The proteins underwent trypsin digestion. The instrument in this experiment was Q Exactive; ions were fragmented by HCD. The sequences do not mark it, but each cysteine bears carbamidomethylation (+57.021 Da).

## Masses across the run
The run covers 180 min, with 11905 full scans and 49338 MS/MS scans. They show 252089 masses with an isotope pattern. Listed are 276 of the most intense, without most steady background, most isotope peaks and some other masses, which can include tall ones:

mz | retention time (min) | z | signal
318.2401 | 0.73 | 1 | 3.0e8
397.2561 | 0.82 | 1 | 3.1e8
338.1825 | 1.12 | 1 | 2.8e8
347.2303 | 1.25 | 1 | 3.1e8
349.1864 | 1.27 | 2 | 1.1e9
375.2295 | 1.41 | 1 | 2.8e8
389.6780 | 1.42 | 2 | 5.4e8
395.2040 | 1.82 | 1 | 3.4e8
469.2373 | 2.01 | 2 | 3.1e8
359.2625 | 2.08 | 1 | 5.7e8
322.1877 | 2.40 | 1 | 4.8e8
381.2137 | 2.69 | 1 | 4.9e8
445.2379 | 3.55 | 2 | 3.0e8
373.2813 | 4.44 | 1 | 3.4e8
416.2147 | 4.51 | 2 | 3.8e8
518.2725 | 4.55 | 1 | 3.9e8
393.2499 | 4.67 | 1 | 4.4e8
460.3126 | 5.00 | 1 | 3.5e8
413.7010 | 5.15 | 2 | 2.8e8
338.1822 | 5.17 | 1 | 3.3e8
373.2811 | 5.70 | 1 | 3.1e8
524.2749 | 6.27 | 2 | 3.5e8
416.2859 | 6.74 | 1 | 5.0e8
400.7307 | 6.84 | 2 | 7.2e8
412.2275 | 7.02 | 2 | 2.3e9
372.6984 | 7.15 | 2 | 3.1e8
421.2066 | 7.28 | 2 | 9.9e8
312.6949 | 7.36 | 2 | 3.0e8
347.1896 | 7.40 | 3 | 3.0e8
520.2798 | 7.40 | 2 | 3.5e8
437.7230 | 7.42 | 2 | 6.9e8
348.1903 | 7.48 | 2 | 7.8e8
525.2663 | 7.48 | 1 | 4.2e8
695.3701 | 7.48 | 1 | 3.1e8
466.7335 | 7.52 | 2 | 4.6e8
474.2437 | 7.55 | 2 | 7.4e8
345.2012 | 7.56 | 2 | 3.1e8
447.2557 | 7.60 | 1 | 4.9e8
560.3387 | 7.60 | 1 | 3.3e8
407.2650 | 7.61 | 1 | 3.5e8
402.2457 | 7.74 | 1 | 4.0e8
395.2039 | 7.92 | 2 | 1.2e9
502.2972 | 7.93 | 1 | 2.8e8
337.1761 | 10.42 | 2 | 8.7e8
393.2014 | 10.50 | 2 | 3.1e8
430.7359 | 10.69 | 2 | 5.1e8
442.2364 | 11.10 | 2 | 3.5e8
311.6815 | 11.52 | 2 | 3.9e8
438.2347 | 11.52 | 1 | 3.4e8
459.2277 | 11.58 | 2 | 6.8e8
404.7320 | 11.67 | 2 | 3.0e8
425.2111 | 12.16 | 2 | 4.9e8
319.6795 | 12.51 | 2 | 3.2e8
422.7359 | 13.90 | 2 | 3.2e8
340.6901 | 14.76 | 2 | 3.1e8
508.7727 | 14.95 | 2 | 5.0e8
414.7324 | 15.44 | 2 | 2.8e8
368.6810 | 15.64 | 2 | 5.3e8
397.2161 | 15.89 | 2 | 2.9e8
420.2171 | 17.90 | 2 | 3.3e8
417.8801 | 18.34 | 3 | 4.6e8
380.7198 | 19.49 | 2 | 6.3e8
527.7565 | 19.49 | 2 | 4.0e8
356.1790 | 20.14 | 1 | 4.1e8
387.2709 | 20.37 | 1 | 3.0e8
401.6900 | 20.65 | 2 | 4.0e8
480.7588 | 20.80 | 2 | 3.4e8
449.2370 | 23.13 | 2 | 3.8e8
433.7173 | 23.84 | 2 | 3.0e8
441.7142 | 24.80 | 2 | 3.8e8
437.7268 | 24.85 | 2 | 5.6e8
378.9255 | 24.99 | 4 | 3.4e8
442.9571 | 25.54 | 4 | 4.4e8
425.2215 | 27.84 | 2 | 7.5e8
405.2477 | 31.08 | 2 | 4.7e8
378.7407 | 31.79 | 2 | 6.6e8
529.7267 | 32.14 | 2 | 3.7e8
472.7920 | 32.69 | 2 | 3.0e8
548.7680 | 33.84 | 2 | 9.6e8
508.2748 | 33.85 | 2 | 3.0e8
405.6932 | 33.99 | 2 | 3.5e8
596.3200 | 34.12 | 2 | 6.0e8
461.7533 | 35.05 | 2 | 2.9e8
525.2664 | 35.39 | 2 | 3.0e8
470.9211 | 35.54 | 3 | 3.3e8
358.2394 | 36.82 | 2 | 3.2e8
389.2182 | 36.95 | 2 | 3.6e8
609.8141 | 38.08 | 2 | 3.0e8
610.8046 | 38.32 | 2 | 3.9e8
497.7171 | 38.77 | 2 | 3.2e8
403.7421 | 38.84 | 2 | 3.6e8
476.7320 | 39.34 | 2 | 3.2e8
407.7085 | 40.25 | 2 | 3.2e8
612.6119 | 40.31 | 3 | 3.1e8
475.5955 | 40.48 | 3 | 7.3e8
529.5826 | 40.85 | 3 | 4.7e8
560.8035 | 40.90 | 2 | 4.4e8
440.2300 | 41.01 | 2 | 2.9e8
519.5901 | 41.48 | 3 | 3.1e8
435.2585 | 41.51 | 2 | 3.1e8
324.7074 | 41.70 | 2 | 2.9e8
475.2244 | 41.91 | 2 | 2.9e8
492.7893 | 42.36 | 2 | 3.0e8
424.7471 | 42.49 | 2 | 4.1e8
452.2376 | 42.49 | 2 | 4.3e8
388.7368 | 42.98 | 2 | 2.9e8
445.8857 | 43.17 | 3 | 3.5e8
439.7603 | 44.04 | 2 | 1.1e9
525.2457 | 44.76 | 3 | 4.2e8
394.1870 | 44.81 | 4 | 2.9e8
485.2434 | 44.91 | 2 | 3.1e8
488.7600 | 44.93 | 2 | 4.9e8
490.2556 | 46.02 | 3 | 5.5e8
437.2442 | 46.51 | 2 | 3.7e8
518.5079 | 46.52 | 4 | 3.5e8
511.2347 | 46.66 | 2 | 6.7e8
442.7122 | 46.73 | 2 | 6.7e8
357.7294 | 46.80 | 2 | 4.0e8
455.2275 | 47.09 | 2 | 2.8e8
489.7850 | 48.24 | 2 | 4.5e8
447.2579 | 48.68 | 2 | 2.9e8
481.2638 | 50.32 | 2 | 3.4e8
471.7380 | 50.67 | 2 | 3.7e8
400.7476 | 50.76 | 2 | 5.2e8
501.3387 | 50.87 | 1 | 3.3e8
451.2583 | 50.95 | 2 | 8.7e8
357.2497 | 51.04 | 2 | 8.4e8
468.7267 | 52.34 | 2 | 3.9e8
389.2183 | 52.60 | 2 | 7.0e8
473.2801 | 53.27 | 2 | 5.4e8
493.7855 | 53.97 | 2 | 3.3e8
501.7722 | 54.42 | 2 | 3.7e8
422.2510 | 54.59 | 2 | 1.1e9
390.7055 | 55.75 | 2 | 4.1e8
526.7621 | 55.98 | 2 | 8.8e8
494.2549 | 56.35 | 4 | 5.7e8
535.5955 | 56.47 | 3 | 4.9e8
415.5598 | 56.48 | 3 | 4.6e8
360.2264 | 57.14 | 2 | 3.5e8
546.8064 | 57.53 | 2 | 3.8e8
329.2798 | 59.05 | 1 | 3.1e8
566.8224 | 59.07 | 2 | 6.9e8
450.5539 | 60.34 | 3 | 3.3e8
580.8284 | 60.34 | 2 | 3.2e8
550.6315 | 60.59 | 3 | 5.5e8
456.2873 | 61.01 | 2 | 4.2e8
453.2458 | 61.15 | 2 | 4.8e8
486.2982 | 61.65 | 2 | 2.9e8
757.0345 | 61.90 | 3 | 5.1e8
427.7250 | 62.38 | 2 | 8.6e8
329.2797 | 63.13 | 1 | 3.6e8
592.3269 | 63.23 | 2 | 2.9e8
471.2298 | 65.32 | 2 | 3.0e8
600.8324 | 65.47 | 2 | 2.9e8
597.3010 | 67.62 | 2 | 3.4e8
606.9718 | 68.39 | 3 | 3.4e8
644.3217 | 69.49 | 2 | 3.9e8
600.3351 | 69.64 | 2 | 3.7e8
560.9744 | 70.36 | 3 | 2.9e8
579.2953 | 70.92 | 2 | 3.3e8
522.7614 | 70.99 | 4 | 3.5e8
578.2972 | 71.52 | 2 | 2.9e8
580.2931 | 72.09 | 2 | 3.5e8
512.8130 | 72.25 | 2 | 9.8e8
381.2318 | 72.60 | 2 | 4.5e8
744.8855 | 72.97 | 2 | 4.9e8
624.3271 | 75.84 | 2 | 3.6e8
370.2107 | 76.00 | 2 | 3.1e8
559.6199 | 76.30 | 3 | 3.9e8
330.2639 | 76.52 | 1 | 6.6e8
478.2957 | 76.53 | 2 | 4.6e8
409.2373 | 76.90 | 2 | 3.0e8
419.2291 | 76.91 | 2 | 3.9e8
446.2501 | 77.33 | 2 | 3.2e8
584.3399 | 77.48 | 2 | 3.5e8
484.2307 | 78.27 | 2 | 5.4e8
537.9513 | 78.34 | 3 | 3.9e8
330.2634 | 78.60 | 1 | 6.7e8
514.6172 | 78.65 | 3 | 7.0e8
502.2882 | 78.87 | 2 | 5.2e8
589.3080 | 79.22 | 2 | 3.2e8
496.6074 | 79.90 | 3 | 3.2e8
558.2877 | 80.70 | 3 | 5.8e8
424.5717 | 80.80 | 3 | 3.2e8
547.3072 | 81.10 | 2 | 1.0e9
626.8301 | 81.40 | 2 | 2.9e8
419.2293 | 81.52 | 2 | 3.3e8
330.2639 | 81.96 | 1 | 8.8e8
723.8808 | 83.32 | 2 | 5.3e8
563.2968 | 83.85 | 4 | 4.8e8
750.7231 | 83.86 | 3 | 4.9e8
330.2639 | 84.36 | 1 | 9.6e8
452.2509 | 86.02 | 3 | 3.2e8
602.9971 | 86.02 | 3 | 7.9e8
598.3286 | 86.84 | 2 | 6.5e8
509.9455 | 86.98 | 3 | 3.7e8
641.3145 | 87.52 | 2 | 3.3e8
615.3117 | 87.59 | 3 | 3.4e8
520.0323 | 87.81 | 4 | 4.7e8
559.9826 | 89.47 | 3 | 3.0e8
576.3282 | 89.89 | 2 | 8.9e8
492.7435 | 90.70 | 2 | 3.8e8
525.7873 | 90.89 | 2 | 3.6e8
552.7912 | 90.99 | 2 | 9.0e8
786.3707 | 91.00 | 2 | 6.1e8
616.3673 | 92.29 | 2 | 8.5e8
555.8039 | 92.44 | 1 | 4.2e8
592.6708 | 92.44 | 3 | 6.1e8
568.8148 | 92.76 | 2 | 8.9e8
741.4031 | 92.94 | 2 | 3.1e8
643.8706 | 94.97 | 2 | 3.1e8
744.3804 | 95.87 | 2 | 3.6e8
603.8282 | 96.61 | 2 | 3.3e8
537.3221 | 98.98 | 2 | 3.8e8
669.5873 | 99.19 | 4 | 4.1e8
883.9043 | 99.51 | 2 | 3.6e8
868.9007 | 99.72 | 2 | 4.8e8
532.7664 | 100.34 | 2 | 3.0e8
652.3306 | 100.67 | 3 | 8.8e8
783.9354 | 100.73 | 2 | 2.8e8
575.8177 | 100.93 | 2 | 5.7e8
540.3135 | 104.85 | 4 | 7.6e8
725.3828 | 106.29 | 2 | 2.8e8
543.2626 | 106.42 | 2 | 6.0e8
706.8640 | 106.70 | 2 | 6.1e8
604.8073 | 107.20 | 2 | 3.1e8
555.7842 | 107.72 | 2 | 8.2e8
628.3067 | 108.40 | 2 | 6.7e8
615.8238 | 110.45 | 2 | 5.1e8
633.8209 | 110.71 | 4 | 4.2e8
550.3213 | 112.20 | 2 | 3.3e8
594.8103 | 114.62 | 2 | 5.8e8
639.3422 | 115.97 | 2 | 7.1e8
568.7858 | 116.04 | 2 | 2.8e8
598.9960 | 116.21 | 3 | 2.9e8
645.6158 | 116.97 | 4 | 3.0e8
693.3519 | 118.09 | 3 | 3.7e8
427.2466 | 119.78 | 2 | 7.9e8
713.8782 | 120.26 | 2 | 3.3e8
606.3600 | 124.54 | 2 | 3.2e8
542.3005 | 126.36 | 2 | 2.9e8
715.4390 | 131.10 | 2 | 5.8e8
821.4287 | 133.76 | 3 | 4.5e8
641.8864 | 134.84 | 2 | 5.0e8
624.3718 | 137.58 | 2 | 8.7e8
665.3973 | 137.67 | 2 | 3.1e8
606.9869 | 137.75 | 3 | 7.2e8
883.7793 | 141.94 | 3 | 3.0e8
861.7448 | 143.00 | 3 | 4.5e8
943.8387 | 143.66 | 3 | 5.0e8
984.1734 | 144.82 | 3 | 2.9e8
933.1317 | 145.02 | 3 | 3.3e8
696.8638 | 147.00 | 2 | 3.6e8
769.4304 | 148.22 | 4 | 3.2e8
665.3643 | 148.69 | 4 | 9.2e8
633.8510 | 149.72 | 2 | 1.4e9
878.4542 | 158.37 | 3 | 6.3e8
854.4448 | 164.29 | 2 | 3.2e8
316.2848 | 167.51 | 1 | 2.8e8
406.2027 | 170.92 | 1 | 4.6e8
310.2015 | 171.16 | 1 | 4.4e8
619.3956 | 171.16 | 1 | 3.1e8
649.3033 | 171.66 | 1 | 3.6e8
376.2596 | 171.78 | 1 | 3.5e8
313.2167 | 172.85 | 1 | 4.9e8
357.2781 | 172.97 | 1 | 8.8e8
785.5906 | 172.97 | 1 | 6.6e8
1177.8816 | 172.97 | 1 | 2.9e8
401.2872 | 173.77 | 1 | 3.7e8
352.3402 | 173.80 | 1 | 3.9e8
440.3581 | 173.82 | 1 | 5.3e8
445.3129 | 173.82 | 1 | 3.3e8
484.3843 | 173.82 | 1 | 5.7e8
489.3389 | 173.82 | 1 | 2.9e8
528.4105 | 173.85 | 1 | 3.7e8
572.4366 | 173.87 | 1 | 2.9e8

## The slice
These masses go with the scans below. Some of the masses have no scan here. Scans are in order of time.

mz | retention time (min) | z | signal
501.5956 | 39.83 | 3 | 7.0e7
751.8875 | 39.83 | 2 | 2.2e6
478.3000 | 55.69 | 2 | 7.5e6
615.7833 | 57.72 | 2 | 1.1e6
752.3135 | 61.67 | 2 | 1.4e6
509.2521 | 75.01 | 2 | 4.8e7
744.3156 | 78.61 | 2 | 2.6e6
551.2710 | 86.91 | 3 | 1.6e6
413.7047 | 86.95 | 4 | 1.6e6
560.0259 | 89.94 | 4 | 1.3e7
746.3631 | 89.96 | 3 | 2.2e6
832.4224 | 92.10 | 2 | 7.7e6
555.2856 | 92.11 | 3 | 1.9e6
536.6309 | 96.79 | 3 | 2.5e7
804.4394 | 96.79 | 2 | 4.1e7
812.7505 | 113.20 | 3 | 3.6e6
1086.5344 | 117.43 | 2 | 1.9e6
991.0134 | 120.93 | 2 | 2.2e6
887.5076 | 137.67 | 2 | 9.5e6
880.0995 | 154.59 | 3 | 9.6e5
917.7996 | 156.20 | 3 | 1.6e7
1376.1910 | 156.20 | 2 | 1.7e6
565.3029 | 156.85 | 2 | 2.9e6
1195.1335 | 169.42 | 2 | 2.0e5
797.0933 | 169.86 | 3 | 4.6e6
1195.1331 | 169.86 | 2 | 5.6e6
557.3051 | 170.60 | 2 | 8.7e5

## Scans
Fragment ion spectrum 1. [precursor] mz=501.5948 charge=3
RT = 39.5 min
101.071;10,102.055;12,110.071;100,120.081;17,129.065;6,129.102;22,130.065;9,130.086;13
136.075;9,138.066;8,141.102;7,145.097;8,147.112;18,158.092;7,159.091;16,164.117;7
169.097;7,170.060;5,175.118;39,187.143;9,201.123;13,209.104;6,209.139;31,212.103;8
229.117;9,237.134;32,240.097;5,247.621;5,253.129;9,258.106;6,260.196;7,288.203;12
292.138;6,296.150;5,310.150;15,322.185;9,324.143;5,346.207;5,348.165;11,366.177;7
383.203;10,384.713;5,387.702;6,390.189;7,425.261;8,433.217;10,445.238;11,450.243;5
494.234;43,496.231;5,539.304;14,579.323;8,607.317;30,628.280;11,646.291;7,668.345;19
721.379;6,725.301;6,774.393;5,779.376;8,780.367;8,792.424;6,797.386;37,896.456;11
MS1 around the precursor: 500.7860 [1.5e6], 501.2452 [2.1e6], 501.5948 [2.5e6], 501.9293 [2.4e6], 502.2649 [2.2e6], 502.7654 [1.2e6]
Top hit: HVEQLVEENHLR, 99%
Ions assigned:
immonium H 110.071
b4 494.234
y1 175.118
y6 797.386
b2 237.134
a2 209.139
b5 607.317
y5 668.345
y4 539.304
internal-VE-CO 201.123
y2 288.203
immonium E 102.055
y7 896.456
b3-H2O 348.165
immonium Q 101.071
internal-VE 229.117
y3 425.261
y6-H2O 779.376
y6-NH3 780.367
a5 579.323
y6-H2O++ 390.189
y1-NH3 158.092
b3 366.177
internal-EQ 258.106
internal-EQ-H2O 240.097
b4++ 247.621

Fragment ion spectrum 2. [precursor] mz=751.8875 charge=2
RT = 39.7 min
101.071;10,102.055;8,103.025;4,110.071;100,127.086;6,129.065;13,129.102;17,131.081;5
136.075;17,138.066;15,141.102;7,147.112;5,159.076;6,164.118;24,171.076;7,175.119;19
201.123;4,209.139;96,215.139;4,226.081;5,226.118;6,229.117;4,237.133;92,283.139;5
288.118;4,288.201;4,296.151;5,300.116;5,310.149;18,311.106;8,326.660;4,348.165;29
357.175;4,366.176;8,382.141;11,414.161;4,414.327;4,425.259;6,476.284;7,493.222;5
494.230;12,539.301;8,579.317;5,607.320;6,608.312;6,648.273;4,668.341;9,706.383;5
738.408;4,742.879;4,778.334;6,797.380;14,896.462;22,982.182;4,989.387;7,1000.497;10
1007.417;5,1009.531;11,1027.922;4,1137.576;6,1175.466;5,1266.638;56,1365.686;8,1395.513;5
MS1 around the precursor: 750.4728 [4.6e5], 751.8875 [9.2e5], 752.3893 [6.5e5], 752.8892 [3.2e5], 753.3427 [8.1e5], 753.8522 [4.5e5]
The same neutral mass as scan 1, at another charge and at about the same time. Recurring here: scan 1's b5, y1, y2, y3, y4, y5, y6 and y7.
Top hit: HVEQLVEENHLR, 99%
Ions assigned:
immonium H 110.071
a2 209.139
b2 237.133
y10 1266.638
b3-H2O 348.165
y7 896.462
y1 175.119
y6 797.380
b4 494.230
y8 1009.531
immonium Q 101.071
y5 668.341
immonium E 102.055
y11 1365.686
b3 366.176
y4 539.301
y9 1137.576
y3 425.259
b5 607.320
a5 579.317
b6 706.383
y2 288.201
internal-VEQ 357.175
internal-VE 229.117
internal-VE-CO 201.123
precursor-H2O++ 742.879

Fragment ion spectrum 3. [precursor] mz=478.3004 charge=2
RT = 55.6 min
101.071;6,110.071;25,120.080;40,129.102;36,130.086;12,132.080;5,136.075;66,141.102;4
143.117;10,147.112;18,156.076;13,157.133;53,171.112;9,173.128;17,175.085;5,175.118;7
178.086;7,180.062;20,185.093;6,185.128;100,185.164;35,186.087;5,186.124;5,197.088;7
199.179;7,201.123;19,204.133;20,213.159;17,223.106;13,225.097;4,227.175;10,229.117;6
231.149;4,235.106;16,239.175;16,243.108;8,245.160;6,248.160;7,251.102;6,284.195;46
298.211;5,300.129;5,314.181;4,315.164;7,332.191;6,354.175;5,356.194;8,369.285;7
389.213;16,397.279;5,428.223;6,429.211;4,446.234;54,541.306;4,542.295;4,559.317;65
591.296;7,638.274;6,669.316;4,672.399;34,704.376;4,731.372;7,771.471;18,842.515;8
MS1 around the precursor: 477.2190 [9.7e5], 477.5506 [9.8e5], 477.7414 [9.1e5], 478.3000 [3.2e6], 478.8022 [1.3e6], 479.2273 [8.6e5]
Top hit: LAVILGGQGK, 99%
Ions assigned:
b2 185.128
y6 559.317
y5 446.234
a2 157.133
b3 284.195
y1-H2O 129.102
internal-VI-CO 185.164
y7 672.399
y2 204.133
y8 771.471
y1 147.112
internal-VI 213.159
y4 389.213
y1-NH3 130.086
internal-AV-CO 143.117
internal-IL 227.175
internal-AV 171.112
internal-LGGQ 356.194
internal-GGQ 243.108
a4 369.285
internal-IL-CO 199.179
y3-NH3 315.164
immonium Q 101.071
y3 332.191
internal-GQ 186.087
y2-H2O 186.124
b4 397.279
internal-GGQG 300.129
y3-H2O 314.181
y5-NH3 429.211
y6-NH3 542.295

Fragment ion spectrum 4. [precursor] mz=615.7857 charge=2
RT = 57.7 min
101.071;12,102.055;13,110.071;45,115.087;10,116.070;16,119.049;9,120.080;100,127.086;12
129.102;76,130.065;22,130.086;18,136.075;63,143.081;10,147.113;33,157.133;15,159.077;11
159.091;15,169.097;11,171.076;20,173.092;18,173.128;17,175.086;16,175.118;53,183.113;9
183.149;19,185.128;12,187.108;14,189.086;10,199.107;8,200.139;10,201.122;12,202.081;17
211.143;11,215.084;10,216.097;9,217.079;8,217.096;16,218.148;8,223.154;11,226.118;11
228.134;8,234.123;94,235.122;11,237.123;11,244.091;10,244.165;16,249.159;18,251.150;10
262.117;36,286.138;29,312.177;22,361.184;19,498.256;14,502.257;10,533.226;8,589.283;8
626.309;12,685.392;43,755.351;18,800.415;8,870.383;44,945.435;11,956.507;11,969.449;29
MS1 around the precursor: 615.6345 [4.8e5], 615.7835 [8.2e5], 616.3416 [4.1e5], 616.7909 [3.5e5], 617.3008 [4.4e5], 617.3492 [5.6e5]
Top hit: NFVDEQWHR, 99%
Ions assigned:
immonium F 120.080
a2 234.123
y1 175.118
immonium H 110.071
y6 870.383
b2 262.117
y7 969.449
y2 312.177
b3 361.184
y5 755.351
immonium W 159.091
y3 498.256
immonium E 102.055
y4 626.309
immonium Q 101.071

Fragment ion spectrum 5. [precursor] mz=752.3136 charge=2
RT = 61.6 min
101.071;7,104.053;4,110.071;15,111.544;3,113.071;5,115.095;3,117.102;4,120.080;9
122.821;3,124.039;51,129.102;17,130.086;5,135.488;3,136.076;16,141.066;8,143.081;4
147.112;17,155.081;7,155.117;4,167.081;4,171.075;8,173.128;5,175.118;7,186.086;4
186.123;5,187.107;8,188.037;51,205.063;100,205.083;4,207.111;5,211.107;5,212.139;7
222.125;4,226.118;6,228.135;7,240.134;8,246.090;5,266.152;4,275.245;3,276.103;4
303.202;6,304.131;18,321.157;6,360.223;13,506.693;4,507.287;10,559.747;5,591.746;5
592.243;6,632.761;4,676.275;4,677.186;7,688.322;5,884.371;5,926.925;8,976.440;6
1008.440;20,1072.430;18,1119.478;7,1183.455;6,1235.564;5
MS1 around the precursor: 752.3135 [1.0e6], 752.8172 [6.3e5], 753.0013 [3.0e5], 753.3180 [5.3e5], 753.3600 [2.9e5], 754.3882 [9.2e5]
Top hit: GM(ox)VQGMDDM(ox)FGGVK, 90%; or GM(ox)VQGM(ox)DDMFGGVK, 10%
Ions assigned (top candidate):
b2 205.063
y10-CH4SO 1008.440
y10 1072.430
b3 304.131
y1 147.112
y1-H2O 129.102
y4 360.223
y5 507.287
immonium F 120.080
b2-CH4SO 141.066
b3-CH4SO 240.134
immonium Q 101.071
y3 303.202
y11-NH3++ 592.243
y11-NH3 1183.455
y8 884.371
y12-CH4SO 1235.564
y1-NH3 130.086
y11-H2O++ 591.746
immonium M 104.053

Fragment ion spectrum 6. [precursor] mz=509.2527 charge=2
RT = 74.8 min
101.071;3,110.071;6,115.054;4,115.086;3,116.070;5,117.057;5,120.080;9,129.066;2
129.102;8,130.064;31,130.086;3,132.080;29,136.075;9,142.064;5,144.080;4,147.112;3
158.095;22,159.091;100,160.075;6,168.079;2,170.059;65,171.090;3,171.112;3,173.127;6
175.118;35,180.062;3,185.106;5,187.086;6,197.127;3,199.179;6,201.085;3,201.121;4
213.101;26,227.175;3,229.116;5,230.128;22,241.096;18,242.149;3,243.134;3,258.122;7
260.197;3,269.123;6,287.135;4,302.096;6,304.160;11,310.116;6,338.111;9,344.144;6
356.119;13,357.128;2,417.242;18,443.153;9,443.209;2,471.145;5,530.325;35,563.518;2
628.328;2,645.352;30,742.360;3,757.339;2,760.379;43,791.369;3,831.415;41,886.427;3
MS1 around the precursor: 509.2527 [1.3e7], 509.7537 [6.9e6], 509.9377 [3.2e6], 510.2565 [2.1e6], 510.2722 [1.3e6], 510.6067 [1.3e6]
Top hit: WADDLIER, 99%
Ions assigned:
immonium W 159.091
y6 760.379
y7 831.415
y4 530.325
y1 175.118
y5 645.352
a2 230.128
y3 417.242
y2 304.160
b2 258.122
internal-LI-CO 199.179
internal-DDL 344.144
internal-ADD 302.096
internal-DL 229.116
y2-NH3 287.135
internal-DL-CO 201.121
internal-IE 243.134
internal-LI 227.175
y5-NH3 628.328

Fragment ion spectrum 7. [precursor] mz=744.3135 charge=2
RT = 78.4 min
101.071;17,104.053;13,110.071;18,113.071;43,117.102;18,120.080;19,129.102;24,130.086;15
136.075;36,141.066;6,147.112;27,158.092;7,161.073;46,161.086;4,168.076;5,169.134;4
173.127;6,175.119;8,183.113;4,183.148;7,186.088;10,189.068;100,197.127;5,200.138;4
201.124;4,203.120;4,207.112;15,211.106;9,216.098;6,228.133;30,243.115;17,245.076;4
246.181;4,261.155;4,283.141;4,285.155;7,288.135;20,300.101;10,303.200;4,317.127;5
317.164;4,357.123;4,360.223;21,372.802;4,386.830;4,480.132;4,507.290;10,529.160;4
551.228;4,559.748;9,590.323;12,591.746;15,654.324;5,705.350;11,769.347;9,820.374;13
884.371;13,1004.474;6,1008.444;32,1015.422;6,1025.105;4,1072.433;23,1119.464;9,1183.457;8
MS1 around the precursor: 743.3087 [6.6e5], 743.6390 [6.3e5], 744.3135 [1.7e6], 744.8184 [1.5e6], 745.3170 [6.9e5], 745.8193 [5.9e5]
Relative to scan 5, this peptide measures about 16.00 Da lighter. Shared peaks include that scan's y1, y3, y4, y5, y8 and y10. Moved by the same mass: that scan's b2 to 189.068, b3 to 288.135.
Top hit: GMVQGMDDM(ox)FGGVK, 90%
Ions assigned:
b2 189.068
a2 161.073
y10-CH4SO 1008.444
internal-VQ 228.133
y1 147.112
y1-H2O 129.102
y10 1072.433
y4 360.223
b3 288.135
immonium F 120.080
immonium Q 101.071
y11-H2O++ 591.746
y1-NH3 130.086
immonium M 104.053
y8-CH4SO 820.374
y8 884.371
y6-CH4SO 590.323
y7-CH4SO 705.350
y5 507.290
internal-QG 186.088
y7 769.347
y11-NH3 1183.457
internal-QG-CO 158.092
internal-VQG 285.155
y9 1015.422
y6 654.324
internal-QGM 317.127
y3 303.200
y2 246.181
internal-VQ-CO 200.138

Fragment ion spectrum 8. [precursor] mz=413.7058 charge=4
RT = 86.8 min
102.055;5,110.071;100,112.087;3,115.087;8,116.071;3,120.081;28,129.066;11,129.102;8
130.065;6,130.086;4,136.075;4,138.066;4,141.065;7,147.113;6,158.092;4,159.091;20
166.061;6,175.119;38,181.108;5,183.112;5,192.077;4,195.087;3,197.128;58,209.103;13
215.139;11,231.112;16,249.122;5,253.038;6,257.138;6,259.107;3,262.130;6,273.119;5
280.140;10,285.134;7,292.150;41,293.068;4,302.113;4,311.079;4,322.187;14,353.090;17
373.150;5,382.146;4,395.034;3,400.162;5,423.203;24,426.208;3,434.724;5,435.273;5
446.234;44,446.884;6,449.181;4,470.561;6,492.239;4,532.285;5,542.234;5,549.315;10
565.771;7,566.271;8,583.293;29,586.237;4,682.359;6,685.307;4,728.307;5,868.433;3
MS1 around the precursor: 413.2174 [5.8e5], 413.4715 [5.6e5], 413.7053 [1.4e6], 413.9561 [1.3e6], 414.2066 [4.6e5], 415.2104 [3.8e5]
Top hit: ELAAHFDWVHGVDR, 99%
Ions assigned:
immonium H 110.071
y4 446.234
y5++ 292.150
y1 175.119
y5 583.293
immonium F 120.081
y10+++ 423.203
immonium W 159.091
internal-AH 209.103
a2 215.139
internal-AAH 280.140
y5-NH3 566.271
internal-HF 285.134
y9++ 565.771
y11+++ 446.884
y12+++ 470.561
internal-HF-CO 257.138
y6 682.359
y2-NH3 273.119
y7++ 434.724
internal-AH-CO 181.108
a1 102.055
internal-HFD 400.162
y1-NH3 158.092
y8++ 492.239
internal-HFDW 586.237
internal-FDW 449.181
internal-DW 302.113
internal-HG 195.087
y7 868.433
y7-NH3++ 426.208
immonium R-NH3 112.087

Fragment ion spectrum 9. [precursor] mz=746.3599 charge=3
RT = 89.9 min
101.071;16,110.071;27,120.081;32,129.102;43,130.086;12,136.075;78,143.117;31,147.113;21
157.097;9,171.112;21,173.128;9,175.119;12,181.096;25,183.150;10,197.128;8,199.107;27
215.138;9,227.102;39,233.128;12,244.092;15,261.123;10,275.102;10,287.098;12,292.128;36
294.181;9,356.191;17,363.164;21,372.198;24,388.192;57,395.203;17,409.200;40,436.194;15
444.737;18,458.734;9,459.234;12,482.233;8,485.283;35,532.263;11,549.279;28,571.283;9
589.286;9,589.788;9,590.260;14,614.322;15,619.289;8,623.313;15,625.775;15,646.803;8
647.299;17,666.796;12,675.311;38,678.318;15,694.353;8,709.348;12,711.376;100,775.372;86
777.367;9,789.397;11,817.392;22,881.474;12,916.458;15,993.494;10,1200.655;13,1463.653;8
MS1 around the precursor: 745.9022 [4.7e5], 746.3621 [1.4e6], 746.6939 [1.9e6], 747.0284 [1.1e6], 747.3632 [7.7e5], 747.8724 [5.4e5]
Top hit: VADSHLGHVFNDGLPELGGM(ox)R, 99%
Ions assigned:
y7-CH4SO 711.376
y7 775.372
y7++ 388.192
b8++ 409.200
b13++ 675.311
y5-CH4SO 485.283
immonium F 120.081
a2 143.117
y5 549.279
immonium H 110.071
y4-CH4SO 372.198
b8 817.392
b2 171.112
y8++ 444.737
y7-CH4SO++ 356.191
internal-SHLG 395.203
b6 623.313
y6 678.318
b9 916.458
y4 436.194
y6-CH4SO 614.322
y9-CH4SO 881.474
b13-NH3++ 666.796
internal-NDG 287.098
y1 175.119
b10++ 532.263
a8 789.397
b11++ iso1 589.788
b9++ 458.734
b11++ 589.286
b12++ 646.803

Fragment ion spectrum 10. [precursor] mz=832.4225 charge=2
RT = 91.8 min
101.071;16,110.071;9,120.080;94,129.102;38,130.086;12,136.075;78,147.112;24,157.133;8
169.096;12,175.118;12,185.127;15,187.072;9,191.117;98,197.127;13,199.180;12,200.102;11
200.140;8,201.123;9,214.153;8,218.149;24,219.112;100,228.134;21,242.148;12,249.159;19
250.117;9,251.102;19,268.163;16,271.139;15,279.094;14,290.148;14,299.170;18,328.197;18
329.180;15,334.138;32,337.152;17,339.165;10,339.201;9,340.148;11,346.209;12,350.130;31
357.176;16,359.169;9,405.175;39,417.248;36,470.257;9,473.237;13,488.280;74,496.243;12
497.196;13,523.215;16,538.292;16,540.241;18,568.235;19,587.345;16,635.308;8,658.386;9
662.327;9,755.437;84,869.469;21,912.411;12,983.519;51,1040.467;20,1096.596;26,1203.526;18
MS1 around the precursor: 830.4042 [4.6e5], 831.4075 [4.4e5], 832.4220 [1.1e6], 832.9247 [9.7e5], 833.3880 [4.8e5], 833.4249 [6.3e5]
Top hit: AFADYINNPAVAAQAK, 99%
Ions assigned:
b2 219.112
a2 191.117
immonium F 120.080
y8 755.437
immonium Y 136.075
y5 488.280
y10 983.519
b4 405.175
y1-H2O 129.102
y4 417.248
internal-FAD 334.138
internal-ADY 350.130
y11 1096.596
y2 218.149
y1 147.112
internal-IN 228.134
b5 568.235
internal-DY-CO 251.102
y3-H2O 328.197
a5 540.241
immonium Q 101.071
internal-PAVAAQ 538.292
y6 587.345
internal-PAV 268.163
internal-AAQ 271.139
y3-NH3 329.180
b3 290.148
internal-DY 279.094
internal-PA 169.096
y1-NH3 130.086
y3 346.209
internal-AVA 242.148
internal-AQ 200.102
y7 658.386
internal-AD 187.072
y2-NH3 201.123
internal-PAVA 339.201
y2-H2O 200.140

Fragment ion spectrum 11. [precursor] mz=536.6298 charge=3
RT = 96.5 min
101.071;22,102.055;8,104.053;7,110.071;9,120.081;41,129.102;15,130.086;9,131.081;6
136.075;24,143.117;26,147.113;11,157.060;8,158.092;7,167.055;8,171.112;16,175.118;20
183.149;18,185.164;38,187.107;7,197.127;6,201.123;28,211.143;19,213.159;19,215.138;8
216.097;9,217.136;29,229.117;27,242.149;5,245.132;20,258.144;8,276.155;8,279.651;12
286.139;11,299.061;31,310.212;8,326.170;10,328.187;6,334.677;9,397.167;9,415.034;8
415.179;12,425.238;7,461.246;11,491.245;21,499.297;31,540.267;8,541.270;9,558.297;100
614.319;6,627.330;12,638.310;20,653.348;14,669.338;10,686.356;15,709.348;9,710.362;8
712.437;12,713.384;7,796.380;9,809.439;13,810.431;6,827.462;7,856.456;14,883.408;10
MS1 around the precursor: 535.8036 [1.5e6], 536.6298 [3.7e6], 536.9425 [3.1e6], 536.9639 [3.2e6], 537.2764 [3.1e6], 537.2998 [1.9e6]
Top hit: VEVDPLVGLQPSQAR, 99%
Ions assigned:
y5 558.297
a2 201.123
b2 229.117
immonium Q 101.071
y1 175.118
y6 686.356
y8 856.456
b6 653.348
b8 809.439
y5++ 279.651
y4 461.246
y6-NH3 669.338
internal-DPL 326.170
y5-NH3 541.270
y6-H2O++ 334.677
internal-PLV 310.212
b5 540.267
immonium E 102.055
y1-NH3 158.092
internal-VDPL 425.238
b3 328.187

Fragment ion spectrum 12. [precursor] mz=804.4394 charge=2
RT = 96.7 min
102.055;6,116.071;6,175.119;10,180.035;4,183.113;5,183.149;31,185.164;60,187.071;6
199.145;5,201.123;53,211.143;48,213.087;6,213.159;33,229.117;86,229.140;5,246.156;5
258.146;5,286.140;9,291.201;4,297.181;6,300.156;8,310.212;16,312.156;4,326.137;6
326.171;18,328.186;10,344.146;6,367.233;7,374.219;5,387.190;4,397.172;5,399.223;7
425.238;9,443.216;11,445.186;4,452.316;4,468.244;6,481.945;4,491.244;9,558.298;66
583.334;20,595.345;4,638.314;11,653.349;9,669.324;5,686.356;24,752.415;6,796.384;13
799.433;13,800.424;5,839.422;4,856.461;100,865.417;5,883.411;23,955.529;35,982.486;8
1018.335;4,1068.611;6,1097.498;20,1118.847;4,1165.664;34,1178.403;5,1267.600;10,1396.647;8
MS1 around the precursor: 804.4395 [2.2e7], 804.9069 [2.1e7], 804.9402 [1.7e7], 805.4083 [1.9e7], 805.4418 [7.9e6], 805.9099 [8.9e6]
The same neutral mass as scan 11, in a different charge state and at about the same time. Shared peaks include that scan's b2, b3, b6, y1, y5, y6 and y8.
Top hit: VEVDPLVGLQPSQAR, 99%
Ions assigned:
y8 856.461
b2 229.117
y5 558.298
internal-LV-CO 185.164
a2 201.123
internal-PL 211.143
y9 955.529
y11 1165.664
internal-LV 213.159
internal-PL-CO 183.149
y6 686.356
y11++ 583.334
internal-DPL 326.171
internal-PLV 310.212
y7 799.433
b4 443.216
y1 175.119
b3 328.186
internal-VDPL 425.238
b6 653.349
internal-PLVG 367.233
internal-EVD 344.146
y10 1068.611
internal-DP 213.087
b7 752.415
immonium E 102.055
y6-NH3 669.324
y2 246.156
internal-VDP 312.156

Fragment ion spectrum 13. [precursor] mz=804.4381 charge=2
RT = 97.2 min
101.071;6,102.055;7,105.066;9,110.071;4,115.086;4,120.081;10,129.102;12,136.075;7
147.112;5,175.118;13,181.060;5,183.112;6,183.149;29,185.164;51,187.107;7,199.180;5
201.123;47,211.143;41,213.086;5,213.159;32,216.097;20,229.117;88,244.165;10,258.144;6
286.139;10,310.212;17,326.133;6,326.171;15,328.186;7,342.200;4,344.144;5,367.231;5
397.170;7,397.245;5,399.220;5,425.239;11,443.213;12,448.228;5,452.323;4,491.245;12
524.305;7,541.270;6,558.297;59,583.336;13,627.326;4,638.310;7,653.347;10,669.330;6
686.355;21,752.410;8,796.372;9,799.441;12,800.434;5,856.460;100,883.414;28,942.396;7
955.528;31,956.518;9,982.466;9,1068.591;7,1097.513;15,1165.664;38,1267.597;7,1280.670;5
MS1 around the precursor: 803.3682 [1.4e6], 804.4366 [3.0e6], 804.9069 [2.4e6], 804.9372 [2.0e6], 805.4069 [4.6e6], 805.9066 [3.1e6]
The same precursor as scan 12. Recurring here: scan 12's y1, y5, y6, y7, y8, y9, y11 and y11++.
Top hit: VEVDPLVGLQPSQAR, 99%
Ions assigned:
y8 856.460
b2 229.117
y5 558.297
a2 201.123
internal-PL 211.143
y11 1165.664
y9 955.528
internal-PL-CO 183.149
y6 686.355
internal-SQ 216.097
internal-PLV 310.212
internal-DPL 326.171
y1 175.118
y11++ 583.336
y7 799.441
b4 443.213
internal-VDPL 425.239
b6 653.347
b7 752.410
b3 328.186
immonium E 102.055
internal-EVD-H2O 326.133
y5-NH3 541.270
immonium Q 101.071
y6-NH3 669.330
internal-EVD 344.144
internal-PLVG 367.231
internal-DP 213.086
Probable co-eluting peptide: IVEGLDVSSAFSQEK (2+, m/z 804.91): y1 147.112, b2 213.159, b3 342.200, b4 399.220, y4 491.245, y5 638.310, y8 883.414, y10 1097.513

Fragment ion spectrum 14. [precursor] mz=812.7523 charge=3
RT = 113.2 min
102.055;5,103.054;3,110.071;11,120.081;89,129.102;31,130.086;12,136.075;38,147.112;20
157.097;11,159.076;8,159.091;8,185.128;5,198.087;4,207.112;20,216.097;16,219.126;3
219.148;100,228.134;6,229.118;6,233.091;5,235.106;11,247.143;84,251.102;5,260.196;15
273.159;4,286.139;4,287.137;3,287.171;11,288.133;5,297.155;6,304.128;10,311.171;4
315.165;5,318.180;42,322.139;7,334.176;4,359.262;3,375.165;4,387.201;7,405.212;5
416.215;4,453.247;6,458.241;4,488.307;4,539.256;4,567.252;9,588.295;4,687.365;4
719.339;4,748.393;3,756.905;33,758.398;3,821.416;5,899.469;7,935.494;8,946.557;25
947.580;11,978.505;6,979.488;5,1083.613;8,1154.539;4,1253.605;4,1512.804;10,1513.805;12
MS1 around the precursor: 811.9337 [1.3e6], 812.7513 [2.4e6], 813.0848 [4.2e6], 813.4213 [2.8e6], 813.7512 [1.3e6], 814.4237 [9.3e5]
Top hit: FVAYSAGVEP(ox)SASAHPFTLEVLK, 65%
Ions assigned:
a2 219.148
immonium F 120.081
b2 247.143
b3 318.180
immonium Y 136.075
y14++ 756.905
y1-H2O 129.102
y8 946.557
y1 147.112
internal-AY-CO 207.112
internal-SAG 216.097
y2 260.196
y1-NH3 130.086
y14 iso1 1513.805
internal-AY 235.106
internal-GV 157.097
immonium H 110.071
internal-AYS-H2O 304.128
y14 1512.804
internal-P(ox)SASAH 567.252
y9 1083.613
internal-SA 159.076
y17++ 899.469
internal-AYS 322.139
internal-AGV 228.134
y19++ 978.505
internal-VE 229.118
immonium E 102.055
internal-SAGV 315.165
internal-YS-H2O 233.091
internal-YS 251.102
internal-GVE 286.139
internal-SAG-H2O 198.087
internal-VAY 334.176
y4 488.307
internal-PFTLEV 687.365
y3 359.262
y14-NH3++ 748.393

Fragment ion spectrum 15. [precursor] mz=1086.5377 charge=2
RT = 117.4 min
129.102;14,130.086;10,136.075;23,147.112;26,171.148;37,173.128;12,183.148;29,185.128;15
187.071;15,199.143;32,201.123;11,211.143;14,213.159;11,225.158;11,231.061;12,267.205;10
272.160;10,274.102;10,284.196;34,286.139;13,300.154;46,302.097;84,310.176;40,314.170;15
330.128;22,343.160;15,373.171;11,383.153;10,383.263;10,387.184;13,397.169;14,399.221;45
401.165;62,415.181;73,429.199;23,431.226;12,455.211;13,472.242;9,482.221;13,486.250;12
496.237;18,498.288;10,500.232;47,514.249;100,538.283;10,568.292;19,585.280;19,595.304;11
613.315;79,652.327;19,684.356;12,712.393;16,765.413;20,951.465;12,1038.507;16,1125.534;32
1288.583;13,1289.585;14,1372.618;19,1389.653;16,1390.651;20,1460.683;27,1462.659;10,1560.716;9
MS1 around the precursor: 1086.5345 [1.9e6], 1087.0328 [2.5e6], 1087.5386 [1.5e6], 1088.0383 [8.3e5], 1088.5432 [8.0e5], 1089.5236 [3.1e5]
Top hit: VVDDALVATYSSGEINDIYK, 99%
Ions assigned:
internal-DDA 302.097
b6 613.315
internal-DDAL 415.181
internal-VDDA 401.165
b5 500.232
internal-DAL 300.154
internal-DALV 399.221
y2 310.176
a2 171.148
internal-ALV 284.196
y10 1125.534
b2 199.143
y13 1460.683
y1 147.112
b4 429.199
immonium Y 136.075
internal-VDD 330.128
y12 iso1 1390.651
y6 765.413
y12-NH3 1372.618
y5 652.327
y9 1038.507
y12 1389.653
b7 712.393
b3 314.170
internal-IND 343.160
y11 iso1 1289.585
y1-H2O 129.102
b5-H2O 482.221
y11 1288.583
internal-SGEI 387.184
y8 951.465
b6-H2O 595.304
internal-VAT 272.160
internal-SGE 274.102
y4 538.283
y1-NH3 130.086
a5 472.242

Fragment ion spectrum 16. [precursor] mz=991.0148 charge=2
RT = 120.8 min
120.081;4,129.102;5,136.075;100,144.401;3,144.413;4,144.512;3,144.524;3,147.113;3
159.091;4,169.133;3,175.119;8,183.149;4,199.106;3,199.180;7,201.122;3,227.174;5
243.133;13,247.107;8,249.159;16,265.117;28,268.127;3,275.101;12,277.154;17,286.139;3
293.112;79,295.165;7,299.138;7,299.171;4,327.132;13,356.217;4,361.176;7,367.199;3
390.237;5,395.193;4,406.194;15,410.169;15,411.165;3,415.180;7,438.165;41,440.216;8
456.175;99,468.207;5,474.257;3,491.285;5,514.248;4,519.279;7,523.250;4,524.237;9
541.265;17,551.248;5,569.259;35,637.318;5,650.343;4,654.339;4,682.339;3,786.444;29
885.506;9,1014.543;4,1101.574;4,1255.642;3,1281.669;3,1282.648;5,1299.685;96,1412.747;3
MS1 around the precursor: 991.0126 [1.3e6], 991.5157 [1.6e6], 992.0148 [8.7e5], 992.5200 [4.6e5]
Top hit: EYYLIPTSEVPLTNSVR, 99%
Ions assigned:
immonium Y 136.075
b3 456.175
y12 1299.685
b2 293.112
b3-H2O 438.165
b4 569.259
y7 786.444
a2 265.117
internal-YL 277.154
a4 541.265
internal-YL-CO 249.159
internal-YY 327.132
b2-H2O 275.101
y8 885.506
y1 175.119
internal-YYL 440.216
internal-LI-CO 199.180
internal-YY-CO 299.138
internal-PTSE 415.180
b4-H2O 551.248
y12-NH3 1282.648
internal-YLI 390.237
internal-LI 227.174
y9 1014.543
y12++ 650.343
internal-PTSEV 514.248
y10 1101.574
internal-PTS 286.139
internal-PTS-H2O 268.127
internal-PT 199.106
b5 682.339
y13 1412.747
y12-H2O 1281.669

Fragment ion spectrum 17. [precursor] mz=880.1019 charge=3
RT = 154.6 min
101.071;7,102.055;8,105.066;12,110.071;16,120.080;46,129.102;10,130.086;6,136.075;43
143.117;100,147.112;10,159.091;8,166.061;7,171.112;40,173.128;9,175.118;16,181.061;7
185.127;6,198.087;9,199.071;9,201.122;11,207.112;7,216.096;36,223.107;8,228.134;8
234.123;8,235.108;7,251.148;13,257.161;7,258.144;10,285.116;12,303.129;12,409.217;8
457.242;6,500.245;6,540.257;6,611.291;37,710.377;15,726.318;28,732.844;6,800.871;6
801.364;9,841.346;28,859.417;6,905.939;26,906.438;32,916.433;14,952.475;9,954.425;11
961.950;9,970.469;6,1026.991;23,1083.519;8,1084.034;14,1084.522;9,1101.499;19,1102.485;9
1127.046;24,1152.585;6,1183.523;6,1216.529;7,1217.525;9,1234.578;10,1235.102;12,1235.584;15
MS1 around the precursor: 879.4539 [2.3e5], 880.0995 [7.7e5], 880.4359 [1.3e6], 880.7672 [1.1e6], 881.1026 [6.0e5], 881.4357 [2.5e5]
Top hit: GISQSINQPIRDLDFLDDAMSFR, 99%
Ions assigned:
a2 143.117
immonium F 120.080
b2 171.112
y5 611.291
internal-SQ 216.096
y15++ iso1 906.438
y7 841.346
y6 726.318
y15++ 905.939
y19++ 1127.046
y17++ 1026.991
y9 1101.499
y1 175.118
internal-PIRDLD 710.377
internal-SQS-H2O 285.116
internal-SQS 303.129
y8 954.425
internal-IS 201.122
b3 258.144
internal-IS-CO 173.128
y10 iso1 1217.525
internal-SQ-H2O 198.087
y3 409.217
internal-IN 228.134
y10 1216.529
immonium Q 101.071
internal-SF-CO 207.112
internal-SF 235.108
internal-RDLD 500.245
y4 540.257
y13++ 800.871

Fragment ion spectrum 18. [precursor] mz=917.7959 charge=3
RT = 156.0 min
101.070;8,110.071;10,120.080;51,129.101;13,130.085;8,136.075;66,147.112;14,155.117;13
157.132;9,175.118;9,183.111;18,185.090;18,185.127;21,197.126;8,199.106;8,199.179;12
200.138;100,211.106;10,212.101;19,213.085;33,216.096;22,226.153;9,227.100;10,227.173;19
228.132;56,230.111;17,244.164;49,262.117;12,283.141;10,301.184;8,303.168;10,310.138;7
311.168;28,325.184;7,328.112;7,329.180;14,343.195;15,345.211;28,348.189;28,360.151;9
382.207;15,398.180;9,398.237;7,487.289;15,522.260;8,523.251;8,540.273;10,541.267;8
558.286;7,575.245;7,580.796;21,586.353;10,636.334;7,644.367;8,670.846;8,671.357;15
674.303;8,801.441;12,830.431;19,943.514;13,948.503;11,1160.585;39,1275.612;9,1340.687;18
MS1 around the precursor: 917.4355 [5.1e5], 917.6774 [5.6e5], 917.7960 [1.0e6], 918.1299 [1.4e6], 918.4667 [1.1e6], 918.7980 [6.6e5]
Top hit: NLTASALTQLFNTTDPDFSQVAATPK, 90%
Ions assigned:
a2 200.138
b2 228.132
immonium F 120.080
y2 244.164
y11 1160.585
internal-DP 213.085
y3 345.211
b3-H2O 311.168
internal-NT 216.096
internal-AL 185.127
y11++ 580.796
internal-TQ-H2O 212.101
internal-DP-CO 185.090
internal-TQ 230.111
internal-LTQ 343.195
y5 487.289
b4-H2O 382.207
b3 329.180
y1 147.112
y1-H2O 129.101
y8 801.441
internal-FN 262.117
y9 948.503
b6-H2O 540.273
b2-NH3 211.106
y6 586.353
y2-H2O 226.153
y12 1275.612
internal-PDF 360.151
internal-AL-CO 157.132
y1-NH3 130.085
internal-TP 199.106
a3 301.184
immonium Q 101.070
internal-DPD 328.112
internal-PDFSQ 575.245
b6 558.286
internal-LTQ-H2O 325.184
y4-H2O 398.237

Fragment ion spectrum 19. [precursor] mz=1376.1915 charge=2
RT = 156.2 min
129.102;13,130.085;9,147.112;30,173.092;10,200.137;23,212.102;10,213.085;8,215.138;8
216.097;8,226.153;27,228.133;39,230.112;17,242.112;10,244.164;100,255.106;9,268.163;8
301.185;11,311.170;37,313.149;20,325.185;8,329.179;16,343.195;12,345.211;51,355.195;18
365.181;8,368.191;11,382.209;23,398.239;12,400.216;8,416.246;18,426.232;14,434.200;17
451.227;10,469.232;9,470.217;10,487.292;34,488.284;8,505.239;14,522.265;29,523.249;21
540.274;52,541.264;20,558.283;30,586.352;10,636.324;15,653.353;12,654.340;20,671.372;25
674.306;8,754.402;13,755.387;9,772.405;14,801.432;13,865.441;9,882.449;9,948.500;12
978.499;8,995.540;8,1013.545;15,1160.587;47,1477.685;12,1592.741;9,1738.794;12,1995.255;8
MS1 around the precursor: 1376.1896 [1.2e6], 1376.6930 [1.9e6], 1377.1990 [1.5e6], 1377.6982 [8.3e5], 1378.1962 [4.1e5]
Same neutral mass as scan 18, at another charge and at about the same time. Shared peaks include scan 18's y1, y2, y3, y5, y6, y8, y9 and y11.
Top hit: NLTASALTQLFNTTDPDFSQVAATPK, 99%
Ions assigned:
y2 244.164
b6-H2O 540.274
y3 345.211
y11 1160.587
b2 228.133
b3-H2O 311.170
y5 487.292
y1 147.112
b6 558.283
y2-H2O 226.153
b7 671.372
b4-H2O 382.209
a2 200.137
b6-NH3 541.264
b7-NH3 654.340
y4 416.246
internal-TQ 230.112
b3 329.179
b10 1013.545
b8 772.405
b8-H2O 754.402
y1-H2O 129.102
y8 801.432
y4-H2O 398.239
b7-H2O 653.353
internal-LTQ 343.195
y16 1738.794
y9 948.500
y14 1477.685
a3 301.185
y6 586.352
internal-TQ-H2O 212.102
b5-NH3 470.217
internal-TA 173.092
b8-NH3 755.387
b9-H2O 882.449
b5-H2O 469.232
y1-NH3 130.085
internal-LT 215.138
internal-LTQ-H2O 325.185
internal-NT 216.097
internal-DP 213.085
b4 400.216
internal-PDFSQV 674.306
b10-H2O 995.540

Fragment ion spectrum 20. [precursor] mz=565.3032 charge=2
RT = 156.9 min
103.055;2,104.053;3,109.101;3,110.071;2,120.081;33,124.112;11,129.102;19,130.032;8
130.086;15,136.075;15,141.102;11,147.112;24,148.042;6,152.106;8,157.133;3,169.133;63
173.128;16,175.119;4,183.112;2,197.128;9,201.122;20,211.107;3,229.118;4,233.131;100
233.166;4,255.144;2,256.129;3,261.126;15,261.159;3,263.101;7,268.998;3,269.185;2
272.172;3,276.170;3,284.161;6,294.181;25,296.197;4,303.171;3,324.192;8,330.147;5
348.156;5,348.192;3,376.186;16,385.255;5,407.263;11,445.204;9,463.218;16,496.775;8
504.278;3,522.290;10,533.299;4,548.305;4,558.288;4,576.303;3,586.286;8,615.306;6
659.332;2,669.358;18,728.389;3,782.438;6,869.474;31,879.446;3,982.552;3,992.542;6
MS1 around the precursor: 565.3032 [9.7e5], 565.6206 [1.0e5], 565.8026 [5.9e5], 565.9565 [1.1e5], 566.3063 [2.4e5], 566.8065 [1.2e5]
Top hit: M(ox)ISIFDLFK, 99%
Ions assigned:
a2 233.131
immonium F 120.081
y7 869.474
y2 294.181
y1 147.112
internal-IS 201.122
y1-H2O 129.102
y5 669.358
internal-SIFD 463.218
internal-IS-CO 173.128
internal-IFD 376.186
b2 261.126
y1-NH3 130.086
y3 407.263
y4 522.290
b2-CH4SO 197.128
internal-FD 263.101
y6 782.438
b3-CH4SO 284.161
b3 348.156
b3-H2O 330.147
precursor-CH4SO++ 533.299
internal-DL 229.118
internal-IF-CO 233.166
internal-IF 261.159
internal-SIF 348.192
y8 982.552
immonium M 104.053
y2-H2O 276.170
y4-H2O 504.278
internal-IS-H2O 183.112
b6-CH4SO 659.332

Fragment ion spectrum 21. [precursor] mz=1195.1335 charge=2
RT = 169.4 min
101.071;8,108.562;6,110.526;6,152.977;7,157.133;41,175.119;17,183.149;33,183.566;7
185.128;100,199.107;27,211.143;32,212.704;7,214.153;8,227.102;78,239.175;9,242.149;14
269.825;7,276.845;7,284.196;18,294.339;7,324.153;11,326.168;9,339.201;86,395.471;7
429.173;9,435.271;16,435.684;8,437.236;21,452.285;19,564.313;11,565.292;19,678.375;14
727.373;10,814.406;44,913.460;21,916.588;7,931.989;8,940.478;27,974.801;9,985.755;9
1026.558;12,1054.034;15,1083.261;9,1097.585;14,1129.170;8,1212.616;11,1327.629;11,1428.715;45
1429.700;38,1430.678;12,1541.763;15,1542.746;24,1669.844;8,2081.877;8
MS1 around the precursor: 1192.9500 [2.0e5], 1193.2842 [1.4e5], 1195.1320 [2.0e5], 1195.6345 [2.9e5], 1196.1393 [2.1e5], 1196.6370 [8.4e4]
Top hit: AIVPEPLQITDDALVSYEFIR, 99%
Ions assigned:
b2 185.128
internal-PLQ 339.201
internal-PE 227.102
y12 1428.715
y6 814.406
a2 157.133
internal-PL-CO 183.149
internal-PL 211.143
y16++ 940.478
internal-PE-CO 199.107
internal-PEPL 437.236
y7 913.460
internal-PLQI 452.285
internal-PEPLQ 565.292
b3 284.196
y1 175.119
y3 435.271
y13 1541.763
y9 1097.585
internal-LQ 242.149
internal-PEPLQI 678.375
y8 1026.558
internal-PEP 324.153
y10 1212.616
y4 564.313
y11 1327.629
y5 727.373
internal-VPE 326.168
y14 1669.844
y16-NH3++ 931.989
immonium Q 101.071
internal-LQ-CO 214.153

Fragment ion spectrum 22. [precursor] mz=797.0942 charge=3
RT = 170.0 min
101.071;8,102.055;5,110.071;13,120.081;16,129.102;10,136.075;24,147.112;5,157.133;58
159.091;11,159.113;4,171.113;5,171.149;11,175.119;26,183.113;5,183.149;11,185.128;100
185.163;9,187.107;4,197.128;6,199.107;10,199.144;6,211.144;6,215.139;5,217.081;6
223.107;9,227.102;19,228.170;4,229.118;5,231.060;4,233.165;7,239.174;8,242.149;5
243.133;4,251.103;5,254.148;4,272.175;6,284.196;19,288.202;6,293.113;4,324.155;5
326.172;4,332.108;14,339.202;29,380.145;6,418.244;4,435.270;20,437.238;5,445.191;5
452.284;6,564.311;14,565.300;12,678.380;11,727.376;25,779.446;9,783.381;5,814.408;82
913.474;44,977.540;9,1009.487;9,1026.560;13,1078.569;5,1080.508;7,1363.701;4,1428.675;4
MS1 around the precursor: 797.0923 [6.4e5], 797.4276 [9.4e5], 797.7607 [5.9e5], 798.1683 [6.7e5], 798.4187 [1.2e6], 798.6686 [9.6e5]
The same neutral mass as scan 21, in a different charge state. Shared peaks include scan 21's b3, y1, y3, y4, y5, y6, y7 and y8.
Top hit: AIVPEPLQITDDALVSYEFIR, 99%
Ions assigned:
b2 185.128
y6 814.408
a2 157.133
y7 913.474
internal-PLQ 339.202
y1 175.119
y5 727.376
immonium Y 136.075
y3 435.270
b3 284.196
internal-PE 227.102
immonium F 120.081
internal-TDD 332.108
y4 564.311
y8 1026.560
internal-PEPLQ 565.300
internal-PEPLQI 678.380
internal-PL-CO 183.149
internal-PE-CO 199.107
internal-SY-CO 223.107
immonium Q 101.071
y2 288.202
internal-VP 197.128
internal-TD 217.081
internal-SYE 380.145
internal-PLQI 452.284
internal-PL 211.144
internal-PEP 324.155
internal-ITDD 445.191
internal-IT 215.139
immonium E 102.055
internal-LQ 242.149
internal-PEPL 437.238
internal-SY 251.103
internal-YE 293.113
internal-VS-CO 159.113
internal-VS 187.107
internal-VPE 326.172
internal-DD 231.060
y3-NH3 418.244
b13 1363.701

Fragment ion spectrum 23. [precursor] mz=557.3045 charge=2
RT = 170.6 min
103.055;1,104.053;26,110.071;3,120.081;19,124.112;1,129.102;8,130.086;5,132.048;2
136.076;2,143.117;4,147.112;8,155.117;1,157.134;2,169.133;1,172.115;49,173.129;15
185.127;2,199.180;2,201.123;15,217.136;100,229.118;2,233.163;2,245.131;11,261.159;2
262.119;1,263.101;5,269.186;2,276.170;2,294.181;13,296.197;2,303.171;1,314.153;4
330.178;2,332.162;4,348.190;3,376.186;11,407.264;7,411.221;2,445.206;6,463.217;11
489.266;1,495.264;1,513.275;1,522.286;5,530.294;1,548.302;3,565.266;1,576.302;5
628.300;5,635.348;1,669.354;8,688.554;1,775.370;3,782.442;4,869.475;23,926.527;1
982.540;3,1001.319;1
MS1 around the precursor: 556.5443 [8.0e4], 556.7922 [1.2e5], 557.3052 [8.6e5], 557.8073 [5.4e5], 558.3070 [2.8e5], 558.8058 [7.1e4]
Against scan 20, this peptide measures about 16.00 Da lighter. Recurring here: scan 20's y1, y2, y3, y4, y5, y6 and y7. Moved by the same mass: that scan's b2 to 245.131, b3 to 332.162.
Top hit: MISIFDLFK, 99%
Ions assigned:
a2 217.136
immonium M 104.053
y7 869.475
immonium F 120.081
internal-IS 201.123
internal-IS-CO 173.129
y2 294.181
internal-SIFD 463.217
b2 245.131
internal-IFD 376.186
y5 669.354
y1-H2O 129.102
y1 147.112
y3 407.264
internal-FD 263.101
y1-NH3 130.086
y4 522.286
b3-H2O 314.153
y6 782.442
b3 332.162
internal-SIF 348.190
precursor-H2O++ 548.302
y2-H2O 276.170
internal-SIF-H2O 330.178
internal-DL 229.118
internal-IF-CO 233.163
internal-IF 261.159
internal-IFDL 489.266

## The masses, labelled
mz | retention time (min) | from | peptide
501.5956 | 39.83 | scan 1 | HVEQLVEENHLR
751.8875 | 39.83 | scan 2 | HVEQLVEENHLR
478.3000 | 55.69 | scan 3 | LAVILGGQGK
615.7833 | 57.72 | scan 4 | NFVDEQWHR
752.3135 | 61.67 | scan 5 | GM(ox)VQGMDDM(ox)FGGVK (site uncertain)
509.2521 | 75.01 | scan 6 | WADDLIER
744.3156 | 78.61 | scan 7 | GMVQGMDDM(ox)FGGVK
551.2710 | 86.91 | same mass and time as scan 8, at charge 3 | ELAAHFDWVHGVDR
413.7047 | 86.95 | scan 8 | ELAAHFDWVHGVDR
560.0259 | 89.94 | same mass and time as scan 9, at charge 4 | VADSHLGHVFNDGLPELGGM(ox)R
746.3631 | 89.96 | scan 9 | VADSHLGHVFNDGLPELGGM(ox)R
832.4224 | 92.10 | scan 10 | AFADYINNPAVAAQAK
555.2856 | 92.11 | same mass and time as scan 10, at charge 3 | AFADYINNPAVAAQAK
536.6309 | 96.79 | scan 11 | VEVDPLVGLQPSQAR
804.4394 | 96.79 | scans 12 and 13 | VEVDPLVGLQPSQAR
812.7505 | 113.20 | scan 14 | FVAYSAGVEP(ox)SASAHPFTLEVLK (uncertain)
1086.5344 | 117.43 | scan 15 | VVDDALVATYSSGEINDIYK
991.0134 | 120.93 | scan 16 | EYYLIPTSEVPLTNSVR
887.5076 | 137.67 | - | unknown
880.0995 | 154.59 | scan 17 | GISQSINQPIRDLDFLDDAMSFR
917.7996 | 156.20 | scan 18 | NLTASALTQLFNTTDPDFSQVAATPK
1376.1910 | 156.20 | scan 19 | NLTASALTQLFNTTDPDFSQVAATPK
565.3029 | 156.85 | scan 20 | M(ox)ISIFDLFK
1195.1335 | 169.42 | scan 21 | AIVPEPLQITDDALVSYEFIR
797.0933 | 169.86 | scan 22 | AIVPEPLQITDDALVSYEFIR
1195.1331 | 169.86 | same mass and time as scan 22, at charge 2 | AIVPEPLQITDDALVSYEFIR
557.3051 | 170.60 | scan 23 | MISIFDLFK